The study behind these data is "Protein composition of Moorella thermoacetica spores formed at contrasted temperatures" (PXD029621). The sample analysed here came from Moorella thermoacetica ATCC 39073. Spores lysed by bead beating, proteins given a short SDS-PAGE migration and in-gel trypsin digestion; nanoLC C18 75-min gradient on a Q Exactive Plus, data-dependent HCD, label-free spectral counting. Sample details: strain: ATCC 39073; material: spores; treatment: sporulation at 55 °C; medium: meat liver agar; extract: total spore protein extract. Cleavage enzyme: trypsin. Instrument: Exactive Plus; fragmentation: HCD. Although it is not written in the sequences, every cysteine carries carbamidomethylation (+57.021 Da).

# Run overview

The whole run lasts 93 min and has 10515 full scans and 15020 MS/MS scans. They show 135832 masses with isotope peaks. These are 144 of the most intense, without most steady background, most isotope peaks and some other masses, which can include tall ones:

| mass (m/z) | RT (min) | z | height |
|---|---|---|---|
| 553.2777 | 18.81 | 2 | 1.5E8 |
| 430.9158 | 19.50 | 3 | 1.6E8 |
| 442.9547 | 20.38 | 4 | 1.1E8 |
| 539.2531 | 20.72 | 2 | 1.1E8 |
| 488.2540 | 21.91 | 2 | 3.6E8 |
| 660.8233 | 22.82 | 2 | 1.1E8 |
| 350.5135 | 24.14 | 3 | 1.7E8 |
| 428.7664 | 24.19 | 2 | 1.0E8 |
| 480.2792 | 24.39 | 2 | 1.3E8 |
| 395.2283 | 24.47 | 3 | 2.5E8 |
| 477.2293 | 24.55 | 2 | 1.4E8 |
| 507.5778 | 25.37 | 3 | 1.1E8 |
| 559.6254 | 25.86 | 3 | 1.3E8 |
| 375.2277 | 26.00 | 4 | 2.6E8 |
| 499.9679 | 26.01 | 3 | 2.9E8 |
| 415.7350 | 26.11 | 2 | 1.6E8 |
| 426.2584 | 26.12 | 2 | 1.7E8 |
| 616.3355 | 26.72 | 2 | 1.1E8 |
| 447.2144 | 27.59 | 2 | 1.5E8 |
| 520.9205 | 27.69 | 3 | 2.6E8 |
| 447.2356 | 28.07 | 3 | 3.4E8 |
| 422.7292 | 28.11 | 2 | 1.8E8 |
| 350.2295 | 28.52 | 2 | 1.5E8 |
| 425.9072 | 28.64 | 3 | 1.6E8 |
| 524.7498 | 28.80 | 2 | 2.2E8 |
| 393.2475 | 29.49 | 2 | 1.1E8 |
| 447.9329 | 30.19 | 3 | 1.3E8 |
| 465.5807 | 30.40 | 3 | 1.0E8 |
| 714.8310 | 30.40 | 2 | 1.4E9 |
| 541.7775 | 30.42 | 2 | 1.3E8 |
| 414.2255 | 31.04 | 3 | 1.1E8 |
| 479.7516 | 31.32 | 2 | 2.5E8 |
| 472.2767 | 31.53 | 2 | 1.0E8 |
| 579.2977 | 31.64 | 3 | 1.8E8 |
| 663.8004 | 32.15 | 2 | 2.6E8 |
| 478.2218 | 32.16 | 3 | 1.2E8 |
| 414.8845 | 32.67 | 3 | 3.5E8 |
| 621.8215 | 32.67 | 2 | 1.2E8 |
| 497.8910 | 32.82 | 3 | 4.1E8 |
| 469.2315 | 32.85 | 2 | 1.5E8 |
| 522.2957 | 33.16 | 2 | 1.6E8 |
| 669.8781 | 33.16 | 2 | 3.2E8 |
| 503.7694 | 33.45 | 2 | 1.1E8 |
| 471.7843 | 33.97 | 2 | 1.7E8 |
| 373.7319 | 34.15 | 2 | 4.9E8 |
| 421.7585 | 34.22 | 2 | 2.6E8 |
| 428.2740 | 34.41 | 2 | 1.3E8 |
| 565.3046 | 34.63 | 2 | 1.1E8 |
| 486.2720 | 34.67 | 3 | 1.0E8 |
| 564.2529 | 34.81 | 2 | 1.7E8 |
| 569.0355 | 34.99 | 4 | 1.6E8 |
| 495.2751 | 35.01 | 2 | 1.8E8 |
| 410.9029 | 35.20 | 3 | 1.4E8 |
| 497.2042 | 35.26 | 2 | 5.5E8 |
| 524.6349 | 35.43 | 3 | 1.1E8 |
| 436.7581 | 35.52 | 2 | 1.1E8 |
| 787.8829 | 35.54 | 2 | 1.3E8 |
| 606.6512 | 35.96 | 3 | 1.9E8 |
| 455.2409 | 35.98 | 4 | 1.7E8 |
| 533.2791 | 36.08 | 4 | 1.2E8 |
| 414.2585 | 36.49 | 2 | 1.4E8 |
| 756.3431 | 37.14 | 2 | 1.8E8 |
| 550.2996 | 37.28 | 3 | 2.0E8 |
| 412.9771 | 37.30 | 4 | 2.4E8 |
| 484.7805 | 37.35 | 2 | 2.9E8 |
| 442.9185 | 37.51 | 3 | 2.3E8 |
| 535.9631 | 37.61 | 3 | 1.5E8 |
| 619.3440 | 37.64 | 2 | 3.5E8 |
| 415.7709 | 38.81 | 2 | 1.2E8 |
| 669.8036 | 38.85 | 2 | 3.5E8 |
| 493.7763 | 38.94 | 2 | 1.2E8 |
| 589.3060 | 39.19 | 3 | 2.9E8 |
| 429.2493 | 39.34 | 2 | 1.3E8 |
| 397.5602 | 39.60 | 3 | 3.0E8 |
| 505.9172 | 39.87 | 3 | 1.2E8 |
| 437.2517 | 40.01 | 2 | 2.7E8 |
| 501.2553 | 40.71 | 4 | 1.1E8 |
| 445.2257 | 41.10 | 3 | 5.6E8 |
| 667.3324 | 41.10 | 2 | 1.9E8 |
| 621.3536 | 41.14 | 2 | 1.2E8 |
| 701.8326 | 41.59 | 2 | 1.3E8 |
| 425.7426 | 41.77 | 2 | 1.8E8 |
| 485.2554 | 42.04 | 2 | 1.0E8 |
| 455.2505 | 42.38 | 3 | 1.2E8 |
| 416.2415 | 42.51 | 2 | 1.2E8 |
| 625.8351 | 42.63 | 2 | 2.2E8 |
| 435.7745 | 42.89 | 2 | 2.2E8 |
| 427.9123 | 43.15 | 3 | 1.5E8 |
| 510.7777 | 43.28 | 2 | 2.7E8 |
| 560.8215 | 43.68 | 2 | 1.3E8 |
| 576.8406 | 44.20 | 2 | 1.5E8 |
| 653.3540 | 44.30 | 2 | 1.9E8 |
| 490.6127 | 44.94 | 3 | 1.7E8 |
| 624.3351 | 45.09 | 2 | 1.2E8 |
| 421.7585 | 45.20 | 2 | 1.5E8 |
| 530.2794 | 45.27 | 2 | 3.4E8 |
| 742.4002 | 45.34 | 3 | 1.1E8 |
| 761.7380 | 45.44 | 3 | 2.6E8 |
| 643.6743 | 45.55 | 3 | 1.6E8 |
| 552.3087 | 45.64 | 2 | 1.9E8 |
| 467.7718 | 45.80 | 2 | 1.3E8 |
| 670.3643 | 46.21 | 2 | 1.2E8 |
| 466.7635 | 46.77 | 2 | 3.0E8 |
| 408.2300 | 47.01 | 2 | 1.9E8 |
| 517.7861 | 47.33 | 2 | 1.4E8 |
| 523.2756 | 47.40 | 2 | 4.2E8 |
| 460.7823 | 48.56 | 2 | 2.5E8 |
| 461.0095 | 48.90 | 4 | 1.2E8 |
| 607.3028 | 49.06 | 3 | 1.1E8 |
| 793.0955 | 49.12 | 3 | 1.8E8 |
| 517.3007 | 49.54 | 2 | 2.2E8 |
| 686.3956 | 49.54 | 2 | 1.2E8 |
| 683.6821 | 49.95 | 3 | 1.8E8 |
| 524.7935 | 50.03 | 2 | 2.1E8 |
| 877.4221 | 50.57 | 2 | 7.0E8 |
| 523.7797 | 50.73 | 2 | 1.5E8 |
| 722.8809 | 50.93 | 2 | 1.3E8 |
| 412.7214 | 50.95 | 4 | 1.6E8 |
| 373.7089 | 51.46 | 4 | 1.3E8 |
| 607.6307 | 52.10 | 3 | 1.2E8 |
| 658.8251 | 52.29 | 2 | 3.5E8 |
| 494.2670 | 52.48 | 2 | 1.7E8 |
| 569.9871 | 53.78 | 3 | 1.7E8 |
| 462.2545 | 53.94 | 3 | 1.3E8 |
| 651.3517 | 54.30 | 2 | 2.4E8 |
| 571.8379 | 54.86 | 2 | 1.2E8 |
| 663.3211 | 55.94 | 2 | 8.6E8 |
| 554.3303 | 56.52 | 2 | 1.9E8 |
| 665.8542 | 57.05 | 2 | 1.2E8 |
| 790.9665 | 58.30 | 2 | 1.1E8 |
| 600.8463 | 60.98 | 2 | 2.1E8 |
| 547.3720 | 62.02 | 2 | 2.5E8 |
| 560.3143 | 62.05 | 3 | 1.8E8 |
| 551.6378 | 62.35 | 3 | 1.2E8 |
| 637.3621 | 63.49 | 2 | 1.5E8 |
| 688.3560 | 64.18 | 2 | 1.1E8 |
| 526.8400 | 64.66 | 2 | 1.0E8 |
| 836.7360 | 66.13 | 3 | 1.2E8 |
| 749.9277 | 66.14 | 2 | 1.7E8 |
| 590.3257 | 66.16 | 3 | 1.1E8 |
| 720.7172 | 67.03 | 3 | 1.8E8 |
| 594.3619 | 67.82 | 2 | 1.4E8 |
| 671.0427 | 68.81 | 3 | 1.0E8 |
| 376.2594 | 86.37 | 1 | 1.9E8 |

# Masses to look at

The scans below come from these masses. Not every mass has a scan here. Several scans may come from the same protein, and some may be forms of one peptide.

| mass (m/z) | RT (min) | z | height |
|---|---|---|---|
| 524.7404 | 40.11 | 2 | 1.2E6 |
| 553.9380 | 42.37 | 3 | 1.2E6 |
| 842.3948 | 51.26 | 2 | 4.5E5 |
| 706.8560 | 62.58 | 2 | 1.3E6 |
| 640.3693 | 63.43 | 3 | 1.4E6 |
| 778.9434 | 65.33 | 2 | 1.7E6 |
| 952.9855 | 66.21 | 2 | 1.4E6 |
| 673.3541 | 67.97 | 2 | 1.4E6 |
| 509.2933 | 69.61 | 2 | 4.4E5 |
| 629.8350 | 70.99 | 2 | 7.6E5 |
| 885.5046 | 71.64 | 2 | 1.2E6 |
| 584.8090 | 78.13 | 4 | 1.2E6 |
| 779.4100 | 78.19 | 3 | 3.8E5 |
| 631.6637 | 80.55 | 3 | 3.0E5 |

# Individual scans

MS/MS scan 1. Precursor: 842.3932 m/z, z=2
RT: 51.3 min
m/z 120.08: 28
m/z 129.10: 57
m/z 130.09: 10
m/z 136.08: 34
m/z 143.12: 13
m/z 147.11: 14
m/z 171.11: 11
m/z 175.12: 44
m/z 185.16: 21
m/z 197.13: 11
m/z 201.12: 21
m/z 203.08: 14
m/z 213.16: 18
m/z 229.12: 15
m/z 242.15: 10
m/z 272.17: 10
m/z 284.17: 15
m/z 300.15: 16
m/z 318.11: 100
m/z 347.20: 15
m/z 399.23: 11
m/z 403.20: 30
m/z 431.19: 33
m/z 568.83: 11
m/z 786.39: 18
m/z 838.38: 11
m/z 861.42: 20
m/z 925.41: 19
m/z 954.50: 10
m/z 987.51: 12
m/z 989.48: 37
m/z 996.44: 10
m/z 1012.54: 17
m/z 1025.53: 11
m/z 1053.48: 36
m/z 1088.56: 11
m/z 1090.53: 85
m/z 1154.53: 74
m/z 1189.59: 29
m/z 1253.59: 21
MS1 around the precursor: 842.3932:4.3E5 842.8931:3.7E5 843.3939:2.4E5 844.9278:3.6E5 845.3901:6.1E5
Call: MADLVTGASSM[+15.9949]AWTAR
Probability correct: 99%
Source protein: Iron-containing alcohol dehydrogenase (Moth_1024, Q2RJQ1)
Peaks accounted for: y1 at 175.12, y3 at 347.20, y7 at 838.38, y8 at 925.41, y10 at 1053.48, y11 at 1154.53, y12 at 1253.59, b2 at 203.08, b3 at 318.11, b4 at 431.19, y8-CH4SO at 861.42, y10-CH4SO at 989.48, y11-CH4SO at 1090.53, y12-CH4SO at 1189.59, a4 at 403.20, int. ADL at 300.15, int. ADLV at 399.23

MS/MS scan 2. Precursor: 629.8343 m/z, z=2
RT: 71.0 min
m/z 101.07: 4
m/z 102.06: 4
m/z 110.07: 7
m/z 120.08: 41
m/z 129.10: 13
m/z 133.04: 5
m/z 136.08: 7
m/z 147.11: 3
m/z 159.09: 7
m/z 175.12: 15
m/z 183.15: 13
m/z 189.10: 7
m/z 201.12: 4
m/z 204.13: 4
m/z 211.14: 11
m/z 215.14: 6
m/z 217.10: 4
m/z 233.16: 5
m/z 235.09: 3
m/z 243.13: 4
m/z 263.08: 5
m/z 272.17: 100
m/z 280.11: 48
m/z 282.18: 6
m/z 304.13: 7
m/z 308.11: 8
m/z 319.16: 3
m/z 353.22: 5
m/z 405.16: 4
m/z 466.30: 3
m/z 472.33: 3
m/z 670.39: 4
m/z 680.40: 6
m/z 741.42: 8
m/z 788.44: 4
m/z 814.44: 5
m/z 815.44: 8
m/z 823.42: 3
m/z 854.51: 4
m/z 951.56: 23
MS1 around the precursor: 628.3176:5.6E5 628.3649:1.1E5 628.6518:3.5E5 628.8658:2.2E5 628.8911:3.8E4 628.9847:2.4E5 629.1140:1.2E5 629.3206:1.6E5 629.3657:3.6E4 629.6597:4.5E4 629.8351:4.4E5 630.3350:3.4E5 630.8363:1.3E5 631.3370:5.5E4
Call: CFPLAALVDPR
Probability correct: 99%
Source protein: Iron-containing alcohol dehydrogenase (Moth_1024, Q2RJQ1)
Peaks accounted for: y1 at 175.12, y2 at 272.17, y6 at 670.39, y7 at 741.42, y8 at 854.51, y9 at 951.56, b2 at 308.11, b3 at 405.16, a1 at 133.04, a2 at 280.11, int. PL-CO at 183.15, int. PL at 211.14, int. PLA at 282.18, int. PLAA at 353.22, int. PLAAL at 466.30, immonium F at 120.08

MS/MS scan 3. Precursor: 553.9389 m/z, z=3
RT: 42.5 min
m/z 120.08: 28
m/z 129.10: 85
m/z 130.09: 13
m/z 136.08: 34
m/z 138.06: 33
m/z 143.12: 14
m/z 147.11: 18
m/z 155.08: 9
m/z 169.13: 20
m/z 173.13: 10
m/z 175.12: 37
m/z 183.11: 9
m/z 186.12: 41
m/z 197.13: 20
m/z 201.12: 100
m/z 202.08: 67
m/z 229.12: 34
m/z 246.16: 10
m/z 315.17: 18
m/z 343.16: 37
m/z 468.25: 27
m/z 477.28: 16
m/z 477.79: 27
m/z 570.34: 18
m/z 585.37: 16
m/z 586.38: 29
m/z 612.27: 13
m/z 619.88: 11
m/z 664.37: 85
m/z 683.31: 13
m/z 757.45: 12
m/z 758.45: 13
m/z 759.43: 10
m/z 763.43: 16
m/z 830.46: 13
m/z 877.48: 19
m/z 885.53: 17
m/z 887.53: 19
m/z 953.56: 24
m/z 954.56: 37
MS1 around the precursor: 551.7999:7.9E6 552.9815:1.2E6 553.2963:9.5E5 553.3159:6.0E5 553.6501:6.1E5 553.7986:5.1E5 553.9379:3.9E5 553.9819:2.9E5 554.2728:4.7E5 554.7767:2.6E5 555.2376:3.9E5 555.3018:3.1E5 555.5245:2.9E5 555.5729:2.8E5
Call: HSATASGAM[+15.9949]ADIEALAK
Probability correct: 90%
Source protein: Iron-containing alcohol dehydrogenase (Moth_1024, Q2RJQ1)
Peaks accounted for: y1 at 147.11, y7 at 759.43, y8 at 830.46, b7 at 612.27, b8 at 683.31, y1-H2O at 129.10, y1-NH3 at 130.09, y2-NH3 at 201.12

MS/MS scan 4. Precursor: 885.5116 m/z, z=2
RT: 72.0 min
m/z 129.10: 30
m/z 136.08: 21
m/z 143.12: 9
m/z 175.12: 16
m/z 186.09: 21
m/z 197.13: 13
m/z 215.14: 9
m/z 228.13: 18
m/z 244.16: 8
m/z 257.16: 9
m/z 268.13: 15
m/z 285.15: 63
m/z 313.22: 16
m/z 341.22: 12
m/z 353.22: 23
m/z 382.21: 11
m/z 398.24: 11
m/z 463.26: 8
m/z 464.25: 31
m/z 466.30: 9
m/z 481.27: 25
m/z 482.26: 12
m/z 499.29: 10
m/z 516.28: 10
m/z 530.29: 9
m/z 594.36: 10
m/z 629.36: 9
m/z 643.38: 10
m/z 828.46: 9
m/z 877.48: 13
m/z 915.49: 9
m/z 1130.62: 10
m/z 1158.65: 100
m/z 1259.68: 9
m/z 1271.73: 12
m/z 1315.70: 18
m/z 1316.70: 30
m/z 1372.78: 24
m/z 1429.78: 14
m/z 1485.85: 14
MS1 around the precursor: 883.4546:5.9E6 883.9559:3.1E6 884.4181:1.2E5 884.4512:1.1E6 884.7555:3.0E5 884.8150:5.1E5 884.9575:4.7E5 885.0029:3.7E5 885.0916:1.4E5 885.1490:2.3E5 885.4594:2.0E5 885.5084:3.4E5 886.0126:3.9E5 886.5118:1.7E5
Call: QGVITLPAIYALQASPK
Probability correct: 99%
Source protein: Trans-hexaprenyltranstransferase (Moth_1252, Q2RJ23)
Peaks accounted for: y2 at 244.16, y5 at 530.29, y6 at 643.38, y8 at 877.48, y11 at 1158.65, y12 at 1271.73, y13 at 1372.78, y14 at 1485.85, b2 at 186.09, b3 at 285.15, b4 at 398.24, b5 at 499.29, y1-H2O at 129.10, b3-NH3 at 268.13, b5-H2O at 481.27, b5-NH3 at 482.26, b6-H2O at 594.36, a3 at 257.16, int. IT-H2O at 197.13, int. IT at 215.14, int. PAIYA at 516.28, int. PAIYAL at 629.36, immonium Y at 136.08

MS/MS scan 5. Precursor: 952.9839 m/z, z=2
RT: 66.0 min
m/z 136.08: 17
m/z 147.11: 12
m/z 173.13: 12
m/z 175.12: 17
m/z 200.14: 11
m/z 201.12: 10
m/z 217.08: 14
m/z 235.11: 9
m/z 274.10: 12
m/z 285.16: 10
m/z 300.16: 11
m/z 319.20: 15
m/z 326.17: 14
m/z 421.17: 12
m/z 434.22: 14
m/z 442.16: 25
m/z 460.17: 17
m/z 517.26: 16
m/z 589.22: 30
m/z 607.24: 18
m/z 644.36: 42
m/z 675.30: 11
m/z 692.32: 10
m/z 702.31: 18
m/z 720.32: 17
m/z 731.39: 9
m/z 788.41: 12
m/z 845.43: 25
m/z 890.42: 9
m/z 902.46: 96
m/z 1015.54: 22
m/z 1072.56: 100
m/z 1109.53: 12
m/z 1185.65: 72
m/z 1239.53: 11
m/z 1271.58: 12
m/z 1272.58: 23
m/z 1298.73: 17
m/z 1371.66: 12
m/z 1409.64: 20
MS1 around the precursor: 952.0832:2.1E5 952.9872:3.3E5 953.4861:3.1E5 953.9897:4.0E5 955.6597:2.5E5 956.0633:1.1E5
Call: SEGADFIIGIGGGSPLDTAK
Probability correct: 99%
Source protein: Iron-containing alcohol dehydrogenase (Moth_1024, Q2RJQ1)
Peaks accounted for: y1 at 147.11, y3 at 319.20, y4 at 434.22, y6 at 644.36, y7 at 731.39, y8 at 788.41, y9 at 845.43, y10 at 902.46, y11 at 1015.54, y12 at 1072.56, y13 at 1185.65, y14 at 1298.73, b2 at 217.08, b3 at 274.10, b5 at 460.17, b6 at 607.24, b7 at 720.32, b9 at 890.42, y2-H2O at 200.14, y2-NH3 at 201.12, b5-H2O at 442.16, b6-H2O at 589.22, b7-H2O at 702.31, a7 at 692.32, int. GIGG at 285.16, int. PLD at 326.17

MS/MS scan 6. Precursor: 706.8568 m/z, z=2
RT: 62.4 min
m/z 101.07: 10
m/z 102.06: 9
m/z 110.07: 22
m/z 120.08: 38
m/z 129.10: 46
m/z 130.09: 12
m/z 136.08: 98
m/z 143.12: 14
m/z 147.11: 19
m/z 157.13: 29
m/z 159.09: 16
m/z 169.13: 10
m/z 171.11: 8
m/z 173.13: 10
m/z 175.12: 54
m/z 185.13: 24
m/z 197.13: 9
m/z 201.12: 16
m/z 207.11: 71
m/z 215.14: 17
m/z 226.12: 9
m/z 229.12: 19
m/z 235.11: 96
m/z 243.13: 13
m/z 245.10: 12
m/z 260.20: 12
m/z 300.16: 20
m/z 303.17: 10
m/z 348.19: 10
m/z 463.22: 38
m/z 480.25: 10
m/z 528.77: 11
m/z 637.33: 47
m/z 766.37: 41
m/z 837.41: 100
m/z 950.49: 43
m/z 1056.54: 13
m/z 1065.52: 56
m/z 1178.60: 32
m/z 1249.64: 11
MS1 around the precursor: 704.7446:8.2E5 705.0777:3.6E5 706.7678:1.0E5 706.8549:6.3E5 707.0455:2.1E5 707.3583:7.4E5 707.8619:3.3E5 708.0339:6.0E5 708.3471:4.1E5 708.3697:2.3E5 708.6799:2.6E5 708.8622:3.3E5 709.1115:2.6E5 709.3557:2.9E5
Call: YALDIAEGYLER
Probability correct: 99%
Source protein: Trans-hexaprenyltranstransferase (Moth_1252, Q2RJ23)
Peaks accounted for: y1 at 175.12, y5 at 637.33, y6 at 766.37, y7 at 837.41, y8 at 950.49, y9 at 1065.52, y10 at 1178.60, y11 at 1249.64, b2 at 235.11, b3 at 348.19, b4 at 463.22, a2 at 207.11, int. AL-CO at 157.13, int. AL at 185.13, int. LD-CO at 201.12, int. LE-CO at 215.14, int. LD at 229.12, int. LE at 243.13, int. ALD at 300.16, immonium E at 102.06, immonium Y at 136.08

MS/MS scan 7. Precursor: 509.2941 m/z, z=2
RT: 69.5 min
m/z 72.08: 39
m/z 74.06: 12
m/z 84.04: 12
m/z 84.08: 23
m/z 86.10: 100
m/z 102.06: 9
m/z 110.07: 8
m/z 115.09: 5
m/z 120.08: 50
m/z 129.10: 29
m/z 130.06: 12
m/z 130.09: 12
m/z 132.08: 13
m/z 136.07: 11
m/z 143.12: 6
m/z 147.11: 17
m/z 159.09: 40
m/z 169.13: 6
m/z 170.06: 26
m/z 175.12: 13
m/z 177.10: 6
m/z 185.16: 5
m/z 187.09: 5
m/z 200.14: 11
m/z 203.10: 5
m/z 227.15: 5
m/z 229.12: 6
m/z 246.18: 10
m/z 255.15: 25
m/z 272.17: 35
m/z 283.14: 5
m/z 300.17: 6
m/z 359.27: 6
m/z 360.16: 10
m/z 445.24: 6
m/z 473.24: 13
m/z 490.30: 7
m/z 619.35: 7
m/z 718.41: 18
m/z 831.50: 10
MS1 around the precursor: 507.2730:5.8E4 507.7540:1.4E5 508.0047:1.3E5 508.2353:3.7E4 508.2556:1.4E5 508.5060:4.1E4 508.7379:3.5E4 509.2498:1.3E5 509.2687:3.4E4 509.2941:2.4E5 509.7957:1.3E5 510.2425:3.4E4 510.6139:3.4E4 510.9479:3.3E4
Call: WLVEMLVK
Probability correct: 99%
Source protein: ABC transporter related protein (Moth_1861, Q2RHC8)
Peaks accounted for: y1 at 147.11, y2 at 246.18, y3 at 359.27, y4 at 490.30, y5 at 619.35, y6 at 718.41, y7 at 831.50, b2 at 300.17, y1-H2O at 129.10, y1-NH3 at 130.09, a2 at 272.17, int. VE at 229.12, int. VEM at 360.16, int. LVEM at 473.24, immonium V at 72.08, immonium E-H2O at 84.04, immonium K-NH3 at 84.08, immonium L/I at 86.10, immonium E at 102.06, immonium W at 159.09

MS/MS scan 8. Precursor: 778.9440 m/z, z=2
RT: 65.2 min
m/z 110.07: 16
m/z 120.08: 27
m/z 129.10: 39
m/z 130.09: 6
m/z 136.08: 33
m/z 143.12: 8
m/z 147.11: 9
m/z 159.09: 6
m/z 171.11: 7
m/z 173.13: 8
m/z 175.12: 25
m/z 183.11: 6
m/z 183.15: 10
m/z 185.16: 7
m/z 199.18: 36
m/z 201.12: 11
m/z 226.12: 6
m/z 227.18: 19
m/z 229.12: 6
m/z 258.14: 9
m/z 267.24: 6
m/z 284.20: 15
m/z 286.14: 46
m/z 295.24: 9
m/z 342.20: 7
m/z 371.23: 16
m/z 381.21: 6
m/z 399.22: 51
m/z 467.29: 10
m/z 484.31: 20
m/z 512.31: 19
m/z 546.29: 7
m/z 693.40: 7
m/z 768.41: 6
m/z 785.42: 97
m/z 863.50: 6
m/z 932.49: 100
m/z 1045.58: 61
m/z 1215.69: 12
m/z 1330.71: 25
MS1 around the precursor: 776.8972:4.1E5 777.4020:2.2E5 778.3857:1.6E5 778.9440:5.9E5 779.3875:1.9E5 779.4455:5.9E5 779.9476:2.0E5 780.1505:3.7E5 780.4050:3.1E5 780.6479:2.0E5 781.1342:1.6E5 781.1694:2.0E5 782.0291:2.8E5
Call: ILDGLIFPQQGTVR
Probability correct: 99%
Source protein: ABC transporter related protein (Moth_1861, Q2RHC8)
Peaks accounted for: y1 at 175.12, y7 at 785.42, y8 at 932.49, y9 at 1045.58, y11 at 1215.69, y12 at 1330.71, b2 at 227.18, b3 at 342.20, b4 at 399.22, b5 at 512.31, y7-NH3 at 768.41, b4-H2O at 381.21, a2 at 199.18, a4 at 371.23, a5 at 484.31, int. GL-CO at 143.12, int. GL at 171.11, int. TV-CO at 173.13, int. TV-H2O at 183.11, int. TV at 201.12, int. PQ at 226.12, int. LD at 229.12, int. GTV at 258.14, int. GLI at 284.20, int. LDG at 286.14, immonium F at 120.08

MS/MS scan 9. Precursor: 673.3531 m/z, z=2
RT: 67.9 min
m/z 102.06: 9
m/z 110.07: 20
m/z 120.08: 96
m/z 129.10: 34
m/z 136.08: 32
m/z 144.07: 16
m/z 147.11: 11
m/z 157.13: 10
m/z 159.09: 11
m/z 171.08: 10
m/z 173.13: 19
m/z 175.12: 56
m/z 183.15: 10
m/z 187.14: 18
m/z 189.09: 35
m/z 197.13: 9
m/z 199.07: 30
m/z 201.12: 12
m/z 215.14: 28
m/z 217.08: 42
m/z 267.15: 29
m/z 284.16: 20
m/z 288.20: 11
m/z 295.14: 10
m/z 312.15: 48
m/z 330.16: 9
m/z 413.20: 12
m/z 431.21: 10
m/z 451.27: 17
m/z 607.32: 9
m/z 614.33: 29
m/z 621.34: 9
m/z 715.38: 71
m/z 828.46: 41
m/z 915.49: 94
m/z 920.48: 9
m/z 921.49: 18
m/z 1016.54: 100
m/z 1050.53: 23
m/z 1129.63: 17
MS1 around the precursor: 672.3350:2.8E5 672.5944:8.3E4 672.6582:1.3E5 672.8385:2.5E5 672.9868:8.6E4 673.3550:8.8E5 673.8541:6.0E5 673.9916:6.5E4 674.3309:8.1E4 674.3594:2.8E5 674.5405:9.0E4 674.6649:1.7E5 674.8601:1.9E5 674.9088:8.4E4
Call: DTLTSLTYYIR
Probability correct: 99%
Source protein: Trans-hexaprenyltranstransferase (Moth_1252, Q2RJ23)
Peaks accounted for: y1 at 175.12, y2 at 288.20, y3 at 451.27, y4 at 614.33, y5 at 715.38, y6 at 828.46, y7 at 915.49, y8 at 1016.54, y9 at 1129.63, b2 at 217.08, b3 at 330.16, b4 at 431.21, b2-H2O at 199.07, b3-H2O at 312.15, b4-H2O at 413.20, a2 at 189.09, int. SL-CO at 173.13, int. TL-CO at 187.14, int. TL-H2O at 197.13, int. SL at 201.12, int. TL at 215.14, immonium Y at 136.08

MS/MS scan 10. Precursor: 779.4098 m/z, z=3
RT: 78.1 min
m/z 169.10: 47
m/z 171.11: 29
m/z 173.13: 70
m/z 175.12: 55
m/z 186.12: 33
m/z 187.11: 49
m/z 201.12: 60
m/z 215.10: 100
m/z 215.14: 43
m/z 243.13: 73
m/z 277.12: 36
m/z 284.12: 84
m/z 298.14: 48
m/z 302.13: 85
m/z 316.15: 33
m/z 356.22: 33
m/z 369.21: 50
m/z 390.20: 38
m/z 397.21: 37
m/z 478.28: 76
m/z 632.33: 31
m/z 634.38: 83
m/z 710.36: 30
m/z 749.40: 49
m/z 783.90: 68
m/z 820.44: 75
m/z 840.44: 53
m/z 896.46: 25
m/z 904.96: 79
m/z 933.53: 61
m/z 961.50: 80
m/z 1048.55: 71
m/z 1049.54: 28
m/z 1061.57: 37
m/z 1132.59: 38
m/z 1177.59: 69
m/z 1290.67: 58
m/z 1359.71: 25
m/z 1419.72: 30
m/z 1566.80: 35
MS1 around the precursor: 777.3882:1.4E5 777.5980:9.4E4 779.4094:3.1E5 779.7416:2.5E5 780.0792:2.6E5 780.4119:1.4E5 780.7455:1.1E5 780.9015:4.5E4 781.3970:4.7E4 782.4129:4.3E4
Call: VDSLLELFELEDLADRPPHK
Probability correct: 99%
Source protein: ABC transporter related protein (Moth_1861, Q2RHC8)
Peaks accounted for: y4 at 478.28, y5 at 634.38, y6 at 749.40, y7 at 820.44, y8 at 933.53, y9 at 1048.55, y10 at 1177.59, y11 at 1290.67, y12 at 1419.72, y12 2+ at 710.36, y13 at 1566.80, y13 2+ at 783.90, y14 2+ at 840.44, y15 2+ at 904.96, y16 2+ at 961.50, y18 2+ at 1061.57, b2 at 215.10, b3 at 302.13, b3-H2O at 284.12, b4-H2O at 397.21, a2 at 187.11, int. SL-CO at 173.13, int. SL at 201.12, int. LE-CO at 215.14, int. LE at 243.13, int. FE at 277.12, int. DSL-H2O at 298.14, int. DSL at 316.15, int. LLE at 356.22, int. ELF at 390.20

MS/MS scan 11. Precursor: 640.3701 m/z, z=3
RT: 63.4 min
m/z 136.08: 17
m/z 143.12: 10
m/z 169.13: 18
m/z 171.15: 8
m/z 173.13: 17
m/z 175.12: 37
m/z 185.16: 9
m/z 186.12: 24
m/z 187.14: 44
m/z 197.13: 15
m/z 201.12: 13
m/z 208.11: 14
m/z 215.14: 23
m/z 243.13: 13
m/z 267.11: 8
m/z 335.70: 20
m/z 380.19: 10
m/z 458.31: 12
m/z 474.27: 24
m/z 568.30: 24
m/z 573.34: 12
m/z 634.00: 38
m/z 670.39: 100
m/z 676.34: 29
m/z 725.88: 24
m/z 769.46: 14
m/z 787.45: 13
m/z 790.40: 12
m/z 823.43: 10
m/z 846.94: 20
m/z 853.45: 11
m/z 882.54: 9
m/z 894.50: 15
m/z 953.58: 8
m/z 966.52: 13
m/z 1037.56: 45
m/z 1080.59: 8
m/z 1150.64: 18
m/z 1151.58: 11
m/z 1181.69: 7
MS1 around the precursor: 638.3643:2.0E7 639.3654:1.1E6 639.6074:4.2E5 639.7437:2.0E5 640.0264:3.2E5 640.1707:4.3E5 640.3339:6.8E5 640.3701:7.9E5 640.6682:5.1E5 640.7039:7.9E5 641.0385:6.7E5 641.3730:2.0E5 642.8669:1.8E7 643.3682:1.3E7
Call: TIITATHDLAIVPVIADR
Probability correct: 99%
Source protein: ABC transporter related protein (Moth_1861, Q2RHC8)
Peaks accounted for: y1 at 175.12, y4 at 474.27, y5 at 573.34, y6 at 670.39, y6 2+ at 335.70, y7 at 769.46, y8 at 882.54, y9 at 953.58, y11 at 1181.69, b2 at 215.14, b8 at 853.45, b9 at 966.52, b10 at 1037.56, b11 at 1150.64, b2-H2O at 197.13, a2 at 187.14

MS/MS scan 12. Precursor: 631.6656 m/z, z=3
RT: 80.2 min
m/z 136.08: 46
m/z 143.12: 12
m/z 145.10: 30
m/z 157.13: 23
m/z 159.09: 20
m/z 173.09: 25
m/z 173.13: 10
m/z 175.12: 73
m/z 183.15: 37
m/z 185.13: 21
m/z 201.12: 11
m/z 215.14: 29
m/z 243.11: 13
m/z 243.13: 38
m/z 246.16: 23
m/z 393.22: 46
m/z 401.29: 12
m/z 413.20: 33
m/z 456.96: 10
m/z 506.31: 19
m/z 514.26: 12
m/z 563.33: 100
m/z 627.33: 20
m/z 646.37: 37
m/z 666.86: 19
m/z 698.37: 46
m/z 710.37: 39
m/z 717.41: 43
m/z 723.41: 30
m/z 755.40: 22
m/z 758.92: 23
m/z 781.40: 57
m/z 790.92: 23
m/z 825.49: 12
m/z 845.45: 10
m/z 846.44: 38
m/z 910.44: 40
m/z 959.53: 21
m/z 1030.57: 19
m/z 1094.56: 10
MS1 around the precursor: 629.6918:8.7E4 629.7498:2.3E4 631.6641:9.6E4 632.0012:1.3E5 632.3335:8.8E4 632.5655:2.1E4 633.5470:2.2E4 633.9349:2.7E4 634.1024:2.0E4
Call: ATPLSDTLALEAM[+15.9949]GLFAR
Probability correct: 99%
Source protein: Iron-containing alcohol dehydrogenase (Moth_1024, Q2RJQ1)
Peaks accounted for: y1 at 175.12, y2 at 246.16, y3 at 393.22, y4 at 506.31, y5 at 563.33, y6 at 710.37, y7 at 781.40, y8 at 910.44, y10 at 1094.56, b2 at 173.09, y6-CH4SO at 646.37, y7-CH4SO at 717.41, y8-CH4SO at 846.44, y9-CH4SO at 959.53, y10-CH4SO at 1030.57, a2 at 145.10, int. LA-CO at 157.13, int. LS-CO at 173.13, int. LA at 185.13, int. LS at 201.12, int. TL at 215.14, int. LE at 243.13, int. PLSD at 413.20, int. PLSDTL at 627.33

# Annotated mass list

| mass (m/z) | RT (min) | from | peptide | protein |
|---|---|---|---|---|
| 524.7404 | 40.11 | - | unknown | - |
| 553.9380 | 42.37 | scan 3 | HSATASGAM[+15.9949]ADIEALAK | Iron-containing alcohol dehydrogenase (Q2RJQ1) |
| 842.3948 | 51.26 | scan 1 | MADLVTGASSM[+15.9949]AWTAR | Iron-containing alcohol dehydrogenase (Q2RJQ1) |
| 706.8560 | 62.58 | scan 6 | YALDIAEGYLER | Trans-hexaprenyltranstransferase (Q2RJ23) |
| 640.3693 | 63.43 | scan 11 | TIITATHDLAIVPVIADR | ABC transporter related protein (Q2RHC8) |
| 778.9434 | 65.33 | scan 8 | ILDGLIFPQQGTVR | ABC transporter related protein (Q2RHC8) |
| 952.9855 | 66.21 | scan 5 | SEGADFIIGIGGGSPLDTAK | Iron-containing alcohol dehydrogenase (Q2RJQ1) |
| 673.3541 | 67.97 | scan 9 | DTLTSLTYYIR | Trans-hexaprenyltranstransferase (Q2RJ23) |
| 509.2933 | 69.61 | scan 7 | WLVEMLVK | ABC transporter related protein (Q2RHC8) |
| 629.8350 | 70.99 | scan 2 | CFPLAALVDPR | Iron-containing alcohol dehydrogenase (Q2RJQ1) |
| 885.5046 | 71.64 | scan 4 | QGVITLPAIYALQASPK | Trans-hexaprenyltranstransferase (Q2RJ23) |
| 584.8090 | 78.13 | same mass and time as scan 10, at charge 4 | VDSLLELFELEDLADRPPHK | ABC transporter related protein (Q2RHC8) |
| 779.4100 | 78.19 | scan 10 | VDSLLELFELEDLADRPPHK | ABC transporter related protein (Q2RHC8) |
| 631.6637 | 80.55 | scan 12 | ATPLSDTLALEAM[+15.9949]GLFAR | Iron-containing alcohol dehydrogenase (Q2RJQ1) |

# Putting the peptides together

- Scans 1, 2, 3, 5 and 12: 5 peptides of Iron-containing alcohol dehydrogenase (Moth_1024, Q2RJQ1). These scans cover residues 39-55, 85-104, 166-176, 206-223 and 335-350 of its 366 residues.
- Scans 4, 6 and 9: 3 peptides of Trans-hexaprenyltranstransferase (Moth_1252, Q2RJ23). These scans cover residues 233-249, 282-293 and 308-318 of its 322 residues.
- Scans 7, 8, 10 and 11: 4 peptides of ABC transporter related protein (Moth_1861, Q2RHC8). These scans cover residues 52-65, 127-146, 184-191 and 198-215 of its 265 residues.